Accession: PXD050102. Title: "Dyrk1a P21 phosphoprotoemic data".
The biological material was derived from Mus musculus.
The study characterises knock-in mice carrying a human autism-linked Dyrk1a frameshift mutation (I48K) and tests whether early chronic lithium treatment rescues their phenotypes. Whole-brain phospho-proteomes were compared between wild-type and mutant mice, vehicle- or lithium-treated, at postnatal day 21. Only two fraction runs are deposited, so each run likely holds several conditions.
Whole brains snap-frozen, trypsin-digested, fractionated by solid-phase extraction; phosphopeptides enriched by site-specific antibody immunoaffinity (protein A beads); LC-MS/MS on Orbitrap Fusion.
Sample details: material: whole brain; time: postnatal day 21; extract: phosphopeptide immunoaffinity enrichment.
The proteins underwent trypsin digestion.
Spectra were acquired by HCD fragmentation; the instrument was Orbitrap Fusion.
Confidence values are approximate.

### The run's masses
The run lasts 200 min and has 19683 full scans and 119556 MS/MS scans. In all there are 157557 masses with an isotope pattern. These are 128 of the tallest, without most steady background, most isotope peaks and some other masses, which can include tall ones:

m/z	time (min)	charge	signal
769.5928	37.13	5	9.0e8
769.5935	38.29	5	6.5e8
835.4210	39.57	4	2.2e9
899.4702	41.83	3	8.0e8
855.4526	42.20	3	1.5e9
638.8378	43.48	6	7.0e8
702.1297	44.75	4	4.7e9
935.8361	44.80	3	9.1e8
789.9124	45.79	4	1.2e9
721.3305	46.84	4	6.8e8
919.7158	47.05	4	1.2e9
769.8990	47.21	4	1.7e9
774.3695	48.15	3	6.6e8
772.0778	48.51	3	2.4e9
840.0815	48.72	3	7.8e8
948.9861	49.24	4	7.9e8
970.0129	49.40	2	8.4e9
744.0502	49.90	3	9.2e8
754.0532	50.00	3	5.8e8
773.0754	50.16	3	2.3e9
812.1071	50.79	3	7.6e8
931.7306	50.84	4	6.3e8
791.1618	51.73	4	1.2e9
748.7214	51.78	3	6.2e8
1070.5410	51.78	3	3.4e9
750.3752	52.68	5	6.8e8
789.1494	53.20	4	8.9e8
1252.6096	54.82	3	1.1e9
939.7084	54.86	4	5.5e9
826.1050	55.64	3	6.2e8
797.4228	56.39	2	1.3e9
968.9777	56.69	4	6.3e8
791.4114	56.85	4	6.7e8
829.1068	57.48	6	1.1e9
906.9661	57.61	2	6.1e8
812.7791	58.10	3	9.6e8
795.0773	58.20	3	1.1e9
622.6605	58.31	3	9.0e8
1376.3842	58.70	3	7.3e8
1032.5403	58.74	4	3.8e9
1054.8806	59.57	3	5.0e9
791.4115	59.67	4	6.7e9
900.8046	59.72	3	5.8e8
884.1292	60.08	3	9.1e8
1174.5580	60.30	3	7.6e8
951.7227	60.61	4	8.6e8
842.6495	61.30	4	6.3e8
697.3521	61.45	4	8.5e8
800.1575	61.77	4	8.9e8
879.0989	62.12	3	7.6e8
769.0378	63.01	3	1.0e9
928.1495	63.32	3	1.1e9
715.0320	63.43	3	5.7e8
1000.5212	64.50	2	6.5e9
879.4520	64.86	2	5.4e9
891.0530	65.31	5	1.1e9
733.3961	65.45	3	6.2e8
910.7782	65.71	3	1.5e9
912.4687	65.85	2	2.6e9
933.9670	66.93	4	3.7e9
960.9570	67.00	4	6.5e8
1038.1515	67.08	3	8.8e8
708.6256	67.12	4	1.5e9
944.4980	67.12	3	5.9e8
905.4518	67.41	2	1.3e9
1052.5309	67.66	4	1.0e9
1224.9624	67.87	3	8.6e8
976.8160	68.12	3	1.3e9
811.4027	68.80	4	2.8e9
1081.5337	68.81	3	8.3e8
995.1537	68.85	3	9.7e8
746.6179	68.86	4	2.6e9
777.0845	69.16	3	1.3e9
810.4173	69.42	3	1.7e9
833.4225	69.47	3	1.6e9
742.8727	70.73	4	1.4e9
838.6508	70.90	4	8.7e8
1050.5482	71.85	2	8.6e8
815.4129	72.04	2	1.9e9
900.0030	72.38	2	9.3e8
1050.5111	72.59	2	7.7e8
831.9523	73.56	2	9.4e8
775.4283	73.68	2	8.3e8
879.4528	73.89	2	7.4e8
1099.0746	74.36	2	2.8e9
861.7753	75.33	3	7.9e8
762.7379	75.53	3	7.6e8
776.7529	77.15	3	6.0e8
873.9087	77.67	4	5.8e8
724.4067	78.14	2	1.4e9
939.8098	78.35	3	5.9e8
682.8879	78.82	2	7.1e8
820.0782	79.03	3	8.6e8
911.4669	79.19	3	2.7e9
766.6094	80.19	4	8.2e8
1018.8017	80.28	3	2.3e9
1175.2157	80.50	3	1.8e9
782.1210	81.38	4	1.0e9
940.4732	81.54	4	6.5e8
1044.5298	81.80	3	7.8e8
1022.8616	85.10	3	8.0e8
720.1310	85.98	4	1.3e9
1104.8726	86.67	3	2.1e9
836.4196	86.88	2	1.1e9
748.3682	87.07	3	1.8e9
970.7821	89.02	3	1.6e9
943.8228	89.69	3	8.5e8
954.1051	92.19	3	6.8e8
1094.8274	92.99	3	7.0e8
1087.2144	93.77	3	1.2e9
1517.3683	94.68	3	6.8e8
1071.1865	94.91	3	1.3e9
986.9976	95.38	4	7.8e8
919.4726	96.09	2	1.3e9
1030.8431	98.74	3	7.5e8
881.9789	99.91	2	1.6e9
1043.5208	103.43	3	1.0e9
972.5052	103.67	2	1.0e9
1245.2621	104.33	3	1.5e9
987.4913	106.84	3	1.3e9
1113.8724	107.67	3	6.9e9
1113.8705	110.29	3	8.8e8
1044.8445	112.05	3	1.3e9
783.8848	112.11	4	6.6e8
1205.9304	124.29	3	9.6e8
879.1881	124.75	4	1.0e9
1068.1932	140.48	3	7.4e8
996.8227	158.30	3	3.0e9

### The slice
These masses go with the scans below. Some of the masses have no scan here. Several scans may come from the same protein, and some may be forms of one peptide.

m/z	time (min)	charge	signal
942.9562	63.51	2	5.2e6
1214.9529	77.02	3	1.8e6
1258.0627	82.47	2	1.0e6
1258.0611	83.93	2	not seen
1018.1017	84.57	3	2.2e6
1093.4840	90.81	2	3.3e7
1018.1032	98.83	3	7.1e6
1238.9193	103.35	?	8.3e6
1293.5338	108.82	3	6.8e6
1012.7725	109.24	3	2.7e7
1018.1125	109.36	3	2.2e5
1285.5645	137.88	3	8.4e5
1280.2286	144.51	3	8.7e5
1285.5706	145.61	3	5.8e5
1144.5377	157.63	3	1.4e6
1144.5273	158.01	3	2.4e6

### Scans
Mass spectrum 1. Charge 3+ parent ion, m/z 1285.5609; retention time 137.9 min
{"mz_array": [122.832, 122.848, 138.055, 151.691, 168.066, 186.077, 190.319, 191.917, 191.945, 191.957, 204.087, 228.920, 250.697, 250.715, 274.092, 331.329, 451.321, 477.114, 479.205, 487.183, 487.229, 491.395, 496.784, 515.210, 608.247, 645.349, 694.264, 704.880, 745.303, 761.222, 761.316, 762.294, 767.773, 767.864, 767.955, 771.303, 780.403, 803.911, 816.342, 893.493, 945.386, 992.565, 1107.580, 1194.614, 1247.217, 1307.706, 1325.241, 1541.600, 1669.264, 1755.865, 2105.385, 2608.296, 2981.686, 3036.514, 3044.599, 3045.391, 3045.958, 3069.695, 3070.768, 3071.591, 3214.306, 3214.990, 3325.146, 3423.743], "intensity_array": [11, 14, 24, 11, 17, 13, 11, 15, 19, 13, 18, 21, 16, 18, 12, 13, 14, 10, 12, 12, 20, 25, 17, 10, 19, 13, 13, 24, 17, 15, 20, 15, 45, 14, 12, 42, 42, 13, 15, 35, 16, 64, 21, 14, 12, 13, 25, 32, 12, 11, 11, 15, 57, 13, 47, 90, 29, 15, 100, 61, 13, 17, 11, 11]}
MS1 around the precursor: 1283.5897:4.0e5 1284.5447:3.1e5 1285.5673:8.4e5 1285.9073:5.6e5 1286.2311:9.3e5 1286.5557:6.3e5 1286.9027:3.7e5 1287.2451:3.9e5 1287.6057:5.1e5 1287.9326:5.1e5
Matches:
1. (tmtpro)-SSVSDLVN(deam)SLTSEM(ox)LMLSPGS(ph)EEDEAHEGC(cam)SR | fairly confident
Peak identities: b7 992.57, y14-98^2 771.30, b5 780.40, b6 893.49, y14-98 1541.60, b8 1107.58, y5 608.25, y6 745.30, y8 945.39, y7 816.34, b9 1194.61, b10 1307.71, y12-98^2 694.26, y4 479.21

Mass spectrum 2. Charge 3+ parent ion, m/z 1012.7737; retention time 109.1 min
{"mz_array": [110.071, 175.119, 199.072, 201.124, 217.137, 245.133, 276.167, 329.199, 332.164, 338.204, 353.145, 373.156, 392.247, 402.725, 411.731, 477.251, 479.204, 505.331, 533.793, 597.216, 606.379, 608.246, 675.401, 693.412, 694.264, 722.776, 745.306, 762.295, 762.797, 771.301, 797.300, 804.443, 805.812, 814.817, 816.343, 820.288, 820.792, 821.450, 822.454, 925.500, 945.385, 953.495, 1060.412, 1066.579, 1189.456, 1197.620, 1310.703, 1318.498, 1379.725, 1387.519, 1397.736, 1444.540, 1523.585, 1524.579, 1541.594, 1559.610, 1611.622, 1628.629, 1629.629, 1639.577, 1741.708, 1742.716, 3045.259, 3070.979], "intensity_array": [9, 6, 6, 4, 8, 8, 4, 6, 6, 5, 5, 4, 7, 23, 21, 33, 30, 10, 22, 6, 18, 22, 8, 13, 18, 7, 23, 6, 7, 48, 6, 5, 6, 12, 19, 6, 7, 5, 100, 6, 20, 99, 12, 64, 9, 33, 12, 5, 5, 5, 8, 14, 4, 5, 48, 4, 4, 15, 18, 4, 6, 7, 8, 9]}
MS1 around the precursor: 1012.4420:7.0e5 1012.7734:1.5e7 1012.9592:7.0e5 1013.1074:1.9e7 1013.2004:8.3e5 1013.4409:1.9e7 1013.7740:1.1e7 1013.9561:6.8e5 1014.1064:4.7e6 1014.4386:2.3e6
Relative to scan 1, the neutral mass is about 818.36 Da lighter. Shared peaks include scan 1's y4, y5, y6, y7 and y8.
Matches:
1. (tmtpro)-SLTSEMLMLSPGS(ph)EEDEAHEGC(cam)SR | confident
Peak identities: b5 822.45, b6 953.50, b7 1066.58, y14-98 1541.59, y14-98^2 771.30, b8 1197.62, y4 479.20, y6 745.31, y5 608.25, y8 945.39, y7 816.34, y12-98^2 694.26, y15-98 iso1 1629.63, b3 606.38, y15-98 1628.63, y13-98 1444.54, b4 693.41, y15-98^2 814.82, y9 1060.41, b9 1310.70, b2 505.33, immonium H 110.07, y10 1189.46, b4-18 675.40, b10 1397.74, internal ML-28 217.14, internal ML 245.13, y13-98^2 722.78, y16-98 iso1 1742.72, b1 392.25, y14^2 iso1 820.79, a6 925.50, y1 175.12, y14^2 820.29, internal MLS 332.16, y16-98 1741.71, b5-18 804.44, y11 1318.50, y12-98 1387.52, b10-18 1379.73, y6^2 373.16, y14 1639.58, internal LS 201.12

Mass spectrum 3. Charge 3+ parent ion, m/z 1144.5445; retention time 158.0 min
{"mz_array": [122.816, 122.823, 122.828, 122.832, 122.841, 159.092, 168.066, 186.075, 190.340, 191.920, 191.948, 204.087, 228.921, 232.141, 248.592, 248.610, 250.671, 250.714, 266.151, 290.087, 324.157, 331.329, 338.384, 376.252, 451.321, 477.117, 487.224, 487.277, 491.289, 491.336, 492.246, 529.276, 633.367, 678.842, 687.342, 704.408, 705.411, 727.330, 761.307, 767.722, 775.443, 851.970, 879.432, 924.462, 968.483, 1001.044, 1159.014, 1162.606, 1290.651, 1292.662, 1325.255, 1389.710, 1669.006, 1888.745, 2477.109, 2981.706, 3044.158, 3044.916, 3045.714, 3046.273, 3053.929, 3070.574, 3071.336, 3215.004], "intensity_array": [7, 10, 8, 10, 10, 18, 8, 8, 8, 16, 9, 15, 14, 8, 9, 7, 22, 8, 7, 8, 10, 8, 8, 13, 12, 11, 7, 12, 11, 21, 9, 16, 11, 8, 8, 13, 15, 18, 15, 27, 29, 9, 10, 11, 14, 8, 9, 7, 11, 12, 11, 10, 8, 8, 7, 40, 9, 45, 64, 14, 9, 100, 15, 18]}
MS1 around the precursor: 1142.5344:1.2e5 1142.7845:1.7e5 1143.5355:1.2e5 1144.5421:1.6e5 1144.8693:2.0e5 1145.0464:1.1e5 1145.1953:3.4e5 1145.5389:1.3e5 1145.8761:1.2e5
Matches:
1. (tmtpro)-AWAAAWEAEVPPEPAPPAAAS(ph)PPSS(ph)PAEGR | leaning
2. (tmtpro)-AWAAAWEAEVPPEPAPPAAAS(ph)PPS(ph)SPAEGR | doubtful
Peak identities for the leading candidate: b5 775.44, immonium W 159.09, y15-98^2 727.33, y5 529.28, b1 376.25, b4 704.41, b9 1290.65, b3 633.37, y9-98 879.43, b10 1389.71, y2 232.14

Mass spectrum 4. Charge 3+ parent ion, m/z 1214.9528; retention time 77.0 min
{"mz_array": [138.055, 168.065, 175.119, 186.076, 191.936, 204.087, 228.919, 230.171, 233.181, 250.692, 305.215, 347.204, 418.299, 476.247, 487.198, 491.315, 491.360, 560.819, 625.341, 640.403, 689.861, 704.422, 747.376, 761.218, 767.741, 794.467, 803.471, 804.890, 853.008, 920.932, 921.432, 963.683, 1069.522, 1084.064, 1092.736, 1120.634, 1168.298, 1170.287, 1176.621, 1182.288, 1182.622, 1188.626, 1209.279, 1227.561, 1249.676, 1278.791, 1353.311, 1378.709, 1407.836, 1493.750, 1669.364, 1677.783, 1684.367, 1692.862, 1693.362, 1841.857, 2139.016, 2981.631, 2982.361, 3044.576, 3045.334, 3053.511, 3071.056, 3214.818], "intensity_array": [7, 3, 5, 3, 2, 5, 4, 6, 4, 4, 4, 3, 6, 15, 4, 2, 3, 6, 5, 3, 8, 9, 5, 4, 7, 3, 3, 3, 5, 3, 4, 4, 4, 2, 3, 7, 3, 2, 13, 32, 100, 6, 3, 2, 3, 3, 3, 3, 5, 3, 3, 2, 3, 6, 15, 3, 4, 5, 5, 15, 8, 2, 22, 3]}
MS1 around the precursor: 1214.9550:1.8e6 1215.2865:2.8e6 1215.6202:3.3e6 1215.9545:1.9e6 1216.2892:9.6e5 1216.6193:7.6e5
Matches:
1. (tmtpro)-LLK(tmtpro)EGEEPTVYS(ph)DDEEPK(tmtpro)DETAR | confident
Peak identities: parent-98^3 iso1 1182.62, parent-98^3 1182.29, y4 476.25, b7^2 704.42, y9^2 689.86, y7 1120.63, y7^2 560.82, b1 418.30, b10^2 853.01, y1 175.12, y10^2 747.38, b7 1407.84, y8^2 625.34, intact tag 305.22, b3 963.68, y16-98^2 1069.52, y13-98^2 iso1 921.43, y8 1249.68, b9^2 803.47, parent-17^3 1209.28, y10 1493.75, b4 1092.74, b9-18^2 794.47, y13-98^2 920.93, y9 1378.71, b6 1278.79, y11^2 804.89, y3 347.20, y12-98 1677.78

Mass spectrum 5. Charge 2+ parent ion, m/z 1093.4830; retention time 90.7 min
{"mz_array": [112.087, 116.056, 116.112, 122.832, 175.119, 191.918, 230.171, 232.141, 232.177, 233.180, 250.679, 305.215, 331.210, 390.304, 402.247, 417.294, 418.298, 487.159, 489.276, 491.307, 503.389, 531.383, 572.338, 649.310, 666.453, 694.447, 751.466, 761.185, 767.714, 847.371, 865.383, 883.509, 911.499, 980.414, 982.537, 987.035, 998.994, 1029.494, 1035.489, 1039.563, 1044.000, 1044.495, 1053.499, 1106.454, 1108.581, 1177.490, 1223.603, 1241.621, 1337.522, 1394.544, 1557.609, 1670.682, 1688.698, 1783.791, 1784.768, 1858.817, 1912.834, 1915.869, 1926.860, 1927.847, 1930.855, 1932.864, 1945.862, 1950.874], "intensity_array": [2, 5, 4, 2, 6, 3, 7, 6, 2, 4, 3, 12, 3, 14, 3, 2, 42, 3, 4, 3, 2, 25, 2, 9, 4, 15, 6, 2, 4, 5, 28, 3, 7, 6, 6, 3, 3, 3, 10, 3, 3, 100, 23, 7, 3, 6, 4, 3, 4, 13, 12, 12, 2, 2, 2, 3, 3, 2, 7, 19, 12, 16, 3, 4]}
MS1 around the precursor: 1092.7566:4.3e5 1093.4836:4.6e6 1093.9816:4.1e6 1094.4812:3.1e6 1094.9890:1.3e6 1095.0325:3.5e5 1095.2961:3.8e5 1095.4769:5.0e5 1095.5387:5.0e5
Matches:
1. (tmtpro)-LLYGC(cam)AGS(ph)DSEC(cam)SAVGR | confident
Peak identities: parent-98^2 1044.50, b1 418.30, y8 865.38, b2 531.38, b3 694.45, a1 390.30, y14-98 1394.54, y15-98 1557.61, intact tag 305.22, y16-98 1670.68, y6 649.31, y11-98 1106.45, b5 911.50, b6 982.54, y2 232.14, y12-98 1177.49, y1 175.12, b4 751.47, y9 980.41, y8-18 847.37, b9-98 1223.60, y5 489.28, y13-98 1337.52, a3 666.45, y4 402.25, a5 883.51, y3 331.21, b8-98 1108.58, b7 1039.56, immonium R-17 112.09, a2 503.39

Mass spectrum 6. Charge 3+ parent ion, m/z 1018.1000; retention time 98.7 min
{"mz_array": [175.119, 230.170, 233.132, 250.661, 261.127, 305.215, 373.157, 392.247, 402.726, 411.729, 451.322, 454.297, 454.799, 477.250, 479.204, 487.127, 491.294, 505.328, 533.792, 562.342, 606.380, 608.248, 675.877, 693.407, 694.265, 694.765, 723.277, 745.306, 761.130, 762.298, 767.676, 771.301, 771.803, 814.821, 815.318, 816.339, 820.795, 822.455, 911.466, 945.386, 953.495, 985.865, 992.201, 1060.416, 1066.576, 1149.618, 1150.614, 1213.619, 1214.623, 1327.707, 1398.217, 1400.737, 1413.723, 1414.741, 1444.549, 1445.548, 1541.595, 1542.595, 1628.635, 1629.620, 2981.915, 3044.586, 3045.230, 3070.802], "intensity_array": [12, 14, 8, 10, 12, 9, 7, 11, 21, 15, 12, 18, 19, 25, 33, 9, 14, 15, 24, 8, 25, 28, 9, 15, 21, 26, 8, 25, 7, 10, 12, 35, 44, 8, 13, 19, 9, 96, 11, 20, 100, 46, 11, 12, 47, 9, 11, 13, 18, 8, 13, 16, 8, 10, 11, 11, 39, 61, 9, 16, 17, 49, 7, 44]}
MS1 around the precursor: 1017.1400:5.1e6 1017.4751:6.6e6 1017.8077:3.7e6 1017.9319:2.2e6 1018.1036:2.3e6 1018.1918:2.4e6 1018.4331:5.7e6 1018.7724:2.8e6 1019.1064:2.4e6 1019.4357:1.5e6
Relative to scan 2, the neutral mass is about 15.98 Da heavier. Recurring here: scan 2's y1, y4, y5, y6, y6^2, y7, y8 and y9. Moved by the same mass: scan 2's b8 to 1213.62, b10 to 1413.72.
Matches:
1. (tmtpro)-SLTSEMLM(ox)LSPGS(ph)EEDEAHEGC(cam)SR | confident
Peak identities: b6 953.50, b5 822.46, y14-98 iso1 1542.60, b7 1066.58, y14-98^2 iso1 771.80, y14-98 1541.60, y14-98^2 771.30, y4 479.20, y5 608.25, y12-98^2 iso1 694.77, y6 745.31, b3 606.38, y12-98^2 694.27, y8 945.39, y7 816.34, b8 iso1 1214.62, b2 505.33, b4 693.41, b8 1213.62, y15-98^2 iso1 815.32, internal LM(ox) 261.13, y9 1060.42, y1 175.12, y13-98 iso1 1445.55, y13-98 1444.55, b1 392.25, b8-64 iso1 1150.61, intact tag 305.22, b8-64 1149.62, y15-98 1628.64, internal LM(ox)-28 233.13, y15-98^2 814.82, b10 1413.72, y6^2 373.16

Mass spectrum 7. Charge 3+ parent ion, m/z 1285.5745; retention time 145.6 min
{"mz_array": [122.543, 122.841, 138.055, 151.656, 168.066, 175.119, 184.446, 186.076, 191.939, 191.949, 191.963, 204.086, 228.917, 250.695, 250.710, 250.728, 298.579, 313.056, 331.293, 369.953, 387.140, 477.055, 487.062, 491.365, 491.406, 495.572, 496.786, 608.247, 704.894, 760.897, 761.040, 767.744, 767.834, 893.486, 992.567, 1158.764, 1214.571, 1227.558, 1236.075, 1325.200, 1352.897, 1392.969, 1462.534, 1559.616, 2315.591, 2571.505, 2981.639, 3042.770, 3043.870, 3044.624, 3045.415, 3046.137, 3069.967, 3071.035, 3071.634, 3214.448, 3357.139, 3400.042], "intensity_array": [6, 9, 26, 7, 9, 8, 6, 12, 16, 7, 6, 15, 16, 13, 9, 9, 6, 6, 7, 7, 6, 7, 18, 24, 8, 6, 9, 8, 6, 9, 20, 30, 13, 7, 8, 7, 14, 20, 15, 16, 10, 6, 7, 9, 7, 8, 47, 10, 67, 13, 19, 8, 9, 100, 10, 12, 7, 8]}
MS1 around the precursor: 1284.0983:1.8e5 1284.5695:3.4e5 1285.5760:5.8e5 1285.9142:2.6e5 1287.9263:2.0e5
Matches:
1. (tmtpro)-SSVSDLVNS(ph)LTSEMLM(ox)LSPGSEEDEAHEGC(cam)SR with an M+1 precursor | doubtful
2. (tmtpro)-SSVSDLVNS(ph)LTSEM(ox)LMLSPGSEEDEAHEGC(cam)SR with an M+1 precursor | doubtful
3. (tmtpro)-SSVSDLVNSLTSEM(ox)LMLS(ph)PGSEEDEAHEGC(cam)SR with an M+1 precursor | doubtful
4. (tmtpro)-SSVSDLVNSLTS(ph)EM(ox)LMLSPGSEEDEAHEGC(cam)SR with an M+1 precursor | doubtful
Peak identities for the leading candidate: y14 1559.62, y5 608.25, y1 175.12, b7 992.57, y13 1462.53, b6 893.49

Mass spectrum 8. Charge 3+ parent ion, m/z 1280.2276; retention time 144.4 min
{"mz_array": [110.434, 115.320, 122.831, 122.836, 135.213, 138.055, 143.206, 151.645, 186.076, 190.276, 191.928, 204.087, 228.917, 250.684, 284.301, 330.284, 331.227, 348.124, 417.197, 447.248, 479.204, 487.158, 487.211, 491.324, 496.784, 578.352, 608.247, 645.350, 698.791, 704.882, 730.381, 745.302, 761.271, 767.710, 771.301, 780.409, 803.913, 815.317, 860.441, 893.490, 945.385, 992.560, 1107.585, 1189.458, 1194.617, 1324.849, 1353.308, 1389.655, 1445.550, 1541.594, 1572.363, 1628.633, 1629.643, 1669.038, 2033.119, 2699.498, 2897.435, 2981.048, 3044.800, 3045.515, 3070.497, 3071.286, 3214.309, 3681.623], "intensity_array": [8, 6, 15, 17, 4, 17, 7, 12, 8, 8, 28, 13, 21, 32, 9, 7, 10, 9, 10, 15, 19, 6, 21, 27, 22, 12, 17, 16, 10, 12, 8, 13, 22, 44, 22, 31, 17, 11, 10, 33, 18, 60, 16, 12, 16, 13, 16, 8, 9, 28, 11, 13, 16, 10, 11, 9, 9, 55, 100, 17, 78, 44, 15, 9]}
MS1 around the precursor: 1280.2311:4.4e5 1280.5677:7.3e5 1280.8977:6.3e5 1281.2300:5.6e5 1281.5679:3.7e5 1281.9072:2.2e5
Against scan 1, this peptide measures about 16.00 Da lighter. Recurring here: that scan's b5, b6, b7, b8, y4, y5, y6 and y8.
Matches:
1. (tmtpro)-SSVSDLVN(deam)S(ph)LTSEMLMLSPGSEEDEAHEGC(cam)SR | leaning
2. (tmtpro)-SSVSDLVNSLTSEMLMLSPGS(ph)EEDEAHEGC(cam)SR with an M+1 precursor | doubtful
Peak identities for the leading candidate: b7 992.56, b6 893.49, b5 780.41, y14-18 1541.59, y14-18^2 771.30, y4 479.20, y8 945.39, y5 608.25, y15-18 iso1 1629.64, b8 1107.59, y6 745.30, y15-18 1628.63, b3 578.35, y10 1189.46, y15-17^2 815.32, internal SEM 348.12

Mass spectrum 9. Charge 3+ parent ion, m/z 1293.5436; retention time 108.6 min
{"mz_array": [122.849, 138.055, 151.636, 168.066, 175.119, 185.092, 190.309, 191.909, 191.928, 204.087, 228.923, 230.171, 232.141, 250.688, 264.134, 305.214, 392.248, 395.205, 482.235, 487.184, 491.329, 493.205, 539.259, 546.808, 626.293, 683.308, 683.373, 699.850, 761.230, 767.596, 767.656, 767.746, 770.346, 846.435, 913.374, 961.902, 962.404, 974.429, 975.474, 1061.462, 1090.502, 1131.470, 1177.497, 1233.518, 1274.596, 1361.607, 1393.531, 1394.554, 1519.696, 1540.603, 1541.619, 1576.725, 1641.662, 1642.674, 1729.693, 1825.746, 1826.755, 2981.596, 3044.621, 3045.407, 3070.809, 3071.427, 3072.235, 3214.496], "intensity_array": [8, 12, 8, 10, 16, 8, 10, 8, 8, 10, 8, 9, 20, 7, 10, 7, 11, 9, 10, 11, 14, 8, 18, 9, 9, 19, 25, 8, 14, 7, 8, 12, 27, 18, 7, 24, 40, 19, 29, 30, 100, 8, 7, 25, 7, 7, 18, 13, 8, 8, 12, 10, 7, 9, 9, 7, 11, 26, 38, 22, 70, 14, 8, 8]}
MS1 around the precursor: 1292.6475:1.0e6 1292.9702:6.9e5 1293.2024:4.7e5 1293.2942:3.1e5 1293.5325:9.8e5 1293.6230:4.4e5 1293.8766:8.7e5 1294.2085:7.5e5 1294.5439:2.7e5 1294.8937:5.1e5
Matches:
1. (tmtpro)-SSGFYEDPSSTGGPDS(ph)PPSTFC(cam)GDSGFSGSGSYGR with an M+1 precursor | confident
Peak identities: b7 1090.50, y19^2 iso1 962.40, y11 1061.46, b6 975.47, y8 770.35, b4 683.37, y13 1233.52, y19^2 961.90, y2 232.14, y7 683.31, y10 974.43, y14 1393.53, b5 846.44, y5 539.26, y1 175.12, y28^2 1394.55, y15 iso1 1541.62, y18 iso1 1826.76, b1 392.25, b13 1576.73, y4 482.24, y16 iso1 1642.67, y3 395.21, y6 626.29, internal PS 185.09, y15 1540.60, b12 1519.70, y18 1825.75, y18^2 913.37, intact tag 305.21, b9 1274.60, y16 1641.66, b10 1361.61

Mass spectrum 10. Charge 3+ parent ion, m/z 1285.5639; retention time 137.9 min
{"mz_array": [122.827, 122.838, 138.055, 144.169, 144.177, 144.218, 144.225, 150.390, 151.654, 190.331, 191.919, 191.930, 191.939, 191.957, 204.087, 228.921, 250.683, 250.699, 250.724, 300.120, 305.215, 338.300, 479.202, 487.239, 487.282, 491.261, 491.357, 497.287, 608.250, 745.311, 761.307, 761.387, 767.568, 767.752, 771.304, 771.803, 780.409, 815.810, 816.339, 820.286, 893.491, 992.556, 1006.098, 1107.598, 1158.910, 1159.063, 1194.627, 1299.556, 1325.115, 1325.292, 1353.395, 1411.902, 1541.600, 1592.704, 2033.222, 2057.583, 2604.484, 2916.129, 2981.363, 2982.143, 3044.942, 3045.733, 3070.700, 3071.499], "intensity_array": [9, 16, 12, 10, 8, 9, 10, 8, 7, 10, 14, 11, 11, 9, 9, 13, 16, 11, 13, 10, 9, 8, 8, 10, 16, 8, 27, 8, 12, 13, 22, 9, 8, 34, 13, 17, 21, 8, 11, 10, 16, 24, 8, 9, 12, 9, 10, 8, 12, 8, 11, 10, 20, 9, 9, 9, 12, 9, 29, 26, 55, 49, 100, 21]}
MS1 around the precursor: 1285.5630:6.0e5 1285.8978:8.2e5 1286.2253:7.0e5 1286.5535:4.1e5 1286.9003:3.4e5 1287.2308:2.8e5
The same precursor as scan 1 and at about the same time. Recurring here: that scan's b6, b7, b8, b9, y4, y5, y6 and y7.
Matches:
1. (tmtpro)-SSVSDLVN(deam)SLTSEM(ox)LMLSPGS(ph)EEDEAHEGC(cam)SR | fairly confident
Peak identities: b7 992.56, b5 780.41, y14-98 1541.60, y14-98^2 iso1 771.80, b6 893.49, y14-98^2 771.30, y6 745.31, y5 608.25, y7 816.34, b9 1194.63, y14^2 820.29, intact tag 305.22, b8 1107.60, y4 479.20

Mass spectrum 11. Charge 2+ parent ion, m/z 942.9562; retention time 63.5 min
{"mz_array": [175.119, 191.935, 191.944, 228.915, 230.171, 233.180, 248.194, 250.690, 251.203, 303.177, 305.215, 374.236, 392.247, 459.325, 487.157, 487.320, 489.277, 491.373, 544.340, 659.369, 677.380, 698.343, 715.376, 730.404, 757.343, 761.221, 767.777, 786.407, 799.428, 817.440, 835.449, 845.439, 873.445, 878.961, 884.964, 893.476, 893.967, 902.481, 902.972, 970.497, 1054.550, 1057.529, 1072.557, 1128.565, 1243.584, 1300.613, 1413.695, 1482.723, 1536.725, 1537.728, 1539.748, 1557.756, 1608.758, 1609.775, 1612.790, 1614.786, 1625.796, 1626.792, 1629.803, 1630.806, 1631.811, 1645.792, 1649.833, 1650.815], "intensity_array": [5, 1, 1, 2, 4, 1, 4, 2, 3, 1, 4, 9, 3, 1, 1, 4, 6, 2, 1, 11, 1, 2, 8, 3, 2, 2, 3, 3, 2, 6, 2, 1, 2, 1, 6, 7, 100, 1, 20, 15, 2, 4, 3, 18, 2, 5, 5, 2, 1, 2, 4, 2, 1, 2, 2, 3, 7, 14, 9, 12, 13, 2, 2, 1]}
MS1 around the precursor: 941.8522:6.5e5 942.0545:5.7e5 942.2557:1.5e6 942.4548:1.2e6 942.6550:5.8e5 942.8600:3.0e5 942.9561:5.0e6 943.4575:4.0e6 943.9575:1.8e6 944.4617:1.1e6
Matches:
1. (tmtpro)-S(ph)LGDASPSAPESVGAR | confident
Peak identities: parent-98^2 893.97, y12 1128.57, y10 970.50, b4-98 659.37, y7 715.38, b6-98 817.44, y5 489.28, y14 1300.61, y15 1413.70, y1 175.12, y11 1057.53, b2-98 487.32, intact tag 305.22, b9-98 1072.56, b5-98 730.40, y8 786.41, y13 1243.58, b4 757.34, y7-17 698.34, y9 873.45, y3 303.18, b3-98 544.34

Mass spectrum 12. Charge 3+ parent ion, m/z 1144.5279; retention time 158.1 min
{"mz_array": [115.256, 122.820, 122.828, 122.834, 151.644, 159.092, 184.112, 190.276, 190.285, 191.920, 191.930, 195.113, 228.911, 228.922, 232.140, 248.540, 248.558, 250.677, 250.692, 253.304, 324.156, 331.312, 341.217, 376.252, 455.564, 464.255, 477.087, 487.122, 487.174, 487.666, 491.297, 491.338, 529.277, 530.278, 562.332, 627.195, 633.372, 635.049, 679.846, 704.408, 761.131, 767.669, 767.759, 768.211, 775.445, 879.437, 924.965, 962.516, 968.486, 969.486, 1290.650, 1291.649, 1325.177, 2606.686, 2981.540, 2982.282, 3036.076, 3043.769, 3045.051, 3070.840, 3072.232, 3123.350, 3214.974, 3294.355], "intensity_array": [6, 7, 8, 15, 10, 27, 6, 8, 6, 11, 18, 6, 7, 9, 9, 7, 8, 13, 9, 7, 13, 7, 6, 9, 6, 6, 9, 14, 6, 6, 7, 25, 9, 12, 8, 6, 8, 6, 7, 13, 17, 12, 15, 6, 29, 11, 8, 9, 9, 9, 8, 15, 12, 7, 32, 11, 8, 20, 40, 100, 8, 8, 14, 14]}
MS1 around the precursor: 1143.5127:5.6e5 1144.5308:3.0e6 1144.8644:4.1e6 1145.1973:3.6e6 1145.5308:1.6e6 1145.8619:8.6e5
Matches:
1. (tmtpro)-AWAAAWEAEVPPEPAPPAAAS(ph)PPSS(ph)PAEGR | leaning
2. (tmtpro)-AWAAAWEAEVPPEPAPPAAAS(ph)PPS(ph)SPAEGR | doubtful
Peak identities for the leading candidate: b5 775.45, immonium W 159.09, b4 704.41, y9-98 879.44, y5 529.28, y2 232.14, b1 376.25, b2 562.33, b3 633.37, b9 1290.65

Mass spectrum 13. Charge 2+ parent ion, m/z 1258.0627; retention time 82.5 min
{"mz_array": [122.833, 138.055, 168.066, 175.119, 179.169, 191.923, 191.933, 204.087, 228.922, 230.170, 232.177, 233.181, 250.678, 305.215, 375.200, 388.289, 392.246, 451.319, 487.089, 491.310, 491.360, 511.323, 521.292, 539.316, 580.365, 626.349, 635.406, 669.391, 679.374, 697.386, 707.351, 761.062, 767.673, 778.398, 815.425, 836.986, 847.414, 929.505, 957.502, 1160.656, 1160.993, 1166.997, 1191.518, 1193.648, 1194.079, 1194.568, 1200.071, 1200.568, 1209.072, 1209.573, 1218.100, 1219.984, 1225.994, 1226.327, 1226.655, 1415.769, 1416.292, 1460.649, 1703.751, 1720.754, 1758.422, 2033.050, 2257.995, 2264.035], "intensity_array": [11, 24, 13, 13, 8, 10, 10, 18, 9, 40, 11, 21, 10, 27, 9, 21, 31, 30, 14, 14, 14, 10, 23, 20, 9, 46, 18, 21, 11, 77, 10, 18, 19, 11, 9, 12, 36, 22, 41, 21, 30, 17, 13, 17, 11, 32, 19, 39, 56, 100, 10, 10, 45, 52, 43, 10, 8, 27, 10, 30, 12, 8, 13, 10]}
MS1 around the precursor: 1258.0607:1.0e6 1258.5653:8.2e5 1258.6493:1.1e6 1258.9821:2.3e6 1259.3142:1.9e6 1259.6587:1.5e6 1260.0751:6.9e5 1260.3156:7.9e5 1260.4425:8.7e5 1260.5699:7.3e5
Matches:
1. (tmtpro)-SFSAPYPTAAAGAETC(cam)SS(ph)AER | tentative
2. (tmtpro)-SFSAPYPTAAAGAETC(cam)S(ph)SAER | doubtful
3. (tmtpro)-SFSAPYPTAAAGAET(ph)C(cam)SSAER | doubtful
Peak identities for the leading candidate: parent-98^2 iso1 1209.57, b4 697.39, parent-98^2 1209.07, b3 626.35, b6 957.50, b1 392.25, y17-98 1720.75, y15-98 1460.65, intact tag 305.22, a6 929.51, a4 669.39, b2 539.32, y1 175.12, y12-98 1191.52, b4-18 679.37, a2 511.32, y3 375.20

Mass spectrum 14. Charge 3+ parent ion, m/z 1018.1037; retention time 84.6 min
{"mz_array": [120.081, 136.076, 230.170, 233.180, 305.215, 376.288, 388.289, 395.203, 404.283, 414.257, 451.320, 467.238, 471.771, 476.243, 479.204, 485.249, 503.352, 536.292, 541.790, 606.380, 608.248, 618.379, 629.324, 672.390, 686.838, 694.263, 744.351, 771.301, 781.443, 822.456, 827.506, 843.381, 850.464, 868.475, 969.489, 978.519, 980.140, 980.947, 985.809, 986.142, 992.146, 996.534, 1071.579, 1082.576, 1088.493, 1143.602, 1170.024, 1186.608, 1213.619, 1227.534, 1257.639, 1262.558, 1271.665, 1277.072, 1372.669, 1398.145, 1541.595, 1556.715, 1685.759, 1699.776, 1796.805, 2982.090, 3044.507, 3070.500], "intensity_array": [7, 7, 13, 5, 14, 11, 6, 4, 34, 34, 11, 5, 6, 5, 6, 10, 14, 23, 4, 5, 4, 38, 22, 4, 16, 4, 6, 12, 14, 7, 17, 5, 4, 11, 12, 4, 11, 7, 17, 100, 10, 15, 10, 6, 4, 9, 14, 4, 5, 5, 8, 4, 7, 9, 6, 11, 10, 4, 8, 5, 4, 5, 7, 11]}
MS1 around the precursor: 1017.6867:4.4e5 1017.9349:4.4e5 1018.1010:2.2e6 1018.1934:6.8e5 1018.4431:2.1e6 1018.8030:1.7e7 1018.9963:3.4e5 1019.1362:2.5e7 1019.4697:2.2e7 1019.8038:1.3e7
Same precursor as scan 6, but 14 min earlier. A modification may sit on another residue here, which would move the fragments between the two sites. Recurring here: that scan's b3, b5, b8, y4 and y5.
Matches:
1. (tmtpro)-SLTSEM(ox)LMLSPGS(ph)EEDEAHEGC(cam)SR | fairly confident
Peak identities: intact tag 305.22, y14-98^2 771.30, b6 969.49, y14-98 1541.60, b5 822.46, y4 479.20, b7 1082.58, b3 606.38, b8 1213.62, y5 608.25, y12-98^2 694.26

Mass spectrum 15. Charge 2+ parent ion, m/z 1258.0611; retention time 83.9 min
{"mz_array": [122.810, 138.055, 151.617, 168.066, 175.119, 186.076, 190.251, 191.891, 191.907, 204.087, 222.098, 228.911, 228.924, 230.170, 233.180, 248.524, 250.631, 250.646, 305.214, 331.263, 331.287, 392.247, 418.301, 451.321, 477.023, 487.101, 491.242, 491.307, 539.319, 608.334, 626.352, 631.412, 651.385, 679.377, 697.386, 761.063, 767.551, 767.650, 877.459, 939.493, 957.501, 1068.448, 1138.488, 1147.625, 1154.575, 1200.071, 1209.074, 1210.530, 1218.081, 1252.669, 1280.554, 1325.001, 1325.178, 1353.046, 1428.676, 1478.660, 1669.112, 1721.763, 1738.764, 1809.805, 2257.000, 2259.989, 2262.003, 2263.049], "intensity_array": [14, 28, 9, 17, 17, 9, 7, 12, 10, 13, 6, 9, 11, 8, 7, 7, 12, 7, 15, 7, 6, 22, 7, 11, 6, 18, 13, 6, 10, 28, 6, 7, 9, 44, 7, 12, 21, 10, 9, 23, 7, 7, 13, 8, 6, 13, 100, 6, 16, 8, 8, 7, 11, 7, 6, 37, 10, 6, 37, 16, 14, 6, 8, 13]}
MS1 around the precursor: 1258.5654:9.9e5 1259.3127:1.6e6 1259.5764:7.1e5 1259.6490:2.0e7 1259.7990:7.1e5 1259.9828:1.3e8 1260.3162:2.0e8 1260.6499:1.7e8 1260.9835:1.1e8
Matches:
1. (tmtpro)-SFS(ph)APYPTAAAGAETC(cam)SSAER | fairly confident
Peak identities: parent-98^2 1209.07, b4-98 679.38, y17 1738.76, y15 1478.66, b3-98 608.33, b6-98 939.49, b1 392.25, y1 175.12, y18 1809.81, intact tag 305.21, y11 1138.49, b2 539.32, y13 1280.55, y17-17 1721.76

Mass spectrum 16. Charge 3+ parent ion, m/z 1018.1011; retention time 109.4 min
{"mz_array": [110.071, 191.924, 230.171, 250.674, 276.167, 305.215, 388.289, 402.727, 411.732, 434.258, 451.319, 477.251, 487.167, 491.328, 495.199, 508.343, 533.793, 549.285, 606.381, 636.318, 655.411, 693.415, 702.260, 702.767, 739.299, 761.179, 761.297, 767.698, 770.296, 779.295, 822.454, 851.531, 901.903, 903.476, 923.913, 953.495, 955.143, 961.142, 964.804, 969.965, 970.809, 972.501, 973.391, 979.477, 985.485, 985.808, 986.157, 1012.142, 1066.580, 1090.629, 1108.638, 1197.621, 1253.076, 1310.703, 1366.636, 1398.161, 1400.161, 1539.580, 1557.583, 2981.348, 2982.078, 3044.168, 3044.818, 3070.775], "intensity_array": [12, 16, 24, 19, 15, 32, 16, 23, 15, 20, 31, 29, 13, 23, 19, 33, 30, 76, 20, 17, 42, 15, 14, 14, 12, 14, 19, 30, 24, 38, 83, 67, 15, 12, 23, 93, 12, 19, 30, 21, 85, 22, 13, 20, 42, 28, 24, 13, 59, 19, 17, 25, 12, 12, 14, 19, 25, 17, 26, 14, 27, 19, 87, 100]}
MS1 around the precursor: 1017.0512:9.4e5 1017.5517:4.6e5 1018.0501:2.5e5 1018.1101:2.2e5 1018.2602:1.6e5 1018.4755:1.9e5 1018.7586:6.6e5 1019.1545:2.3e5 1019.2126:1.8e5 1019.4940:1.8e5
Matches:
1. (tmtpro)-SLTSEMLMLSPGSEEDEAH(ox)EGC(cam)S(ph)R | doubtful
2. (tmtpro)-SLTSEMLMLSP(ox)GSEEDEAHEGC(cam)S(ph)R | doubtful
Peak identities for the leading candidate: b6 953.50, b5 822.45, b7 1066.58, y14-98^2 779.30, intact tag 305.22, y14-98 1557.58, b8 1197.62, b3 606.38, b4 693.42, y12-98^2 iso1 702.77, y12-98^2 702.26, b9 1310.70, immonium H 110.07

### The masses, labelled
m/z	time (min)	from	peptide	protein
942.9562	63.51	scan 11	(tmtpro)-S(ph)LGDASPSAPESVGAR	Dact3
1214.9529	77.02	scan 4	(tmtpro)-LLK(tmtpro)EGEEPTVYS(ph)DDEEPK(tmtpro)DETAR	Pgrmc1
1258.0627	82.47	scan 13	(tmtpro)-SFSAPYPTAAAGAETC(cam)SS(ph)AER (site uncertain)	Dact3
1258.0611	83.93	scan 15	(tmtpro)-SFS(ph)APYPTAAAGAETC(cam)SSAER	Dact3
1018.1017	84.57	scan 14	(tmtpro)-SLTSEM(ox)LMLSPGS(ph)EEDEAHEGC(cam)SR	Syt7 (or a close relative)
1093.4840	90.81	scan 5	(tmtpro)-LLYGC(cam)AGS(ph)DSEC(cam)SAVGR	Dact3
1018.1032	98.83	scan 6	(tmtpro)-SLTSEMLM(ox)LSPGS(ph)EEDEAHEGC(cam)SR	Syt7 (or a close relative)
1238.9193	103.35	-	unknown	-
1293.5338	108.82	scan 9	(tmtpro)-SSGFYEDPSSTGGPDS(ph)PPSTFC(cam)GDSGFSGSGSYGR with an M+1 precursor	Dact3
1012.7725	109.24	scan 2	(tmtpro)-SLTSEMLMLSPGS(ph)EEDEAHEGC(cam)SR	Syt7 (or a close relative)
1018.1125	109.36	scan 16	(tmtpro)-SLTSEMLMLSPGSEEDEAH(ox)EGC(cam)S(ph)R (only a guess)	Syt7 (or a close relative), if the peptide is right
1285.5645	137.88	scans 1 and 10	(tmtpro)-SSVSDLVN(deam)SLTSEM(ox)LMLSPGS(ph)EEDEAHEGC(cam)SR	Syt7 (or a close relative)
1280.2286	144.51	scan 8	(tmtpro)-SSVSDLVN(deam)S(ph)LTSEMLMLSPGSEEDEAHEGC(cam)SR (modification uncertain)	Syt7 (or a close relative)
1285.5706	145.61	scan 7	(tmtpro)-SSVSDLVNS(ph)LTSEMLM(ox)LSPGSEEDEAHEGC(cam)SR with an M+1 precursor (only a guess)	Syt7 (or a close relative), if the peptide is right
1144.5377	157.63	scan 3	(tmtpro)-AWAAAWEAEVPPEPAPPAAAS(ph)PPSS(ph)PAEGR (site uncertain)	Dact3
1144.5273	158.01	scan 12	(tmtpro)-AWAAAWEAEVPPEPAPPAAAS(ph)PPSS(ph)PAEGR (site uncertain)	Dact3

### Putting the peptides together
- Scans 1, 2, 6, 8, 10 and 14: 2 peptides of Isoform 4 of Synaptotagmin-7 (Syt7, Q9R0N7-4). These scans cover residues 266-297 of its 567 residues. Each could also come from a close relative. Scans 7 and 16 may belong here too.
- Scans 3, 5, 9, 11, 12, 13 and 15: 5 peptides of Dapper homolog 3 (Dact3, Q0PHV7). These scans cover residues 114-148, 165-180, 186-206, 307-336 and 489-505 of its 610 residues.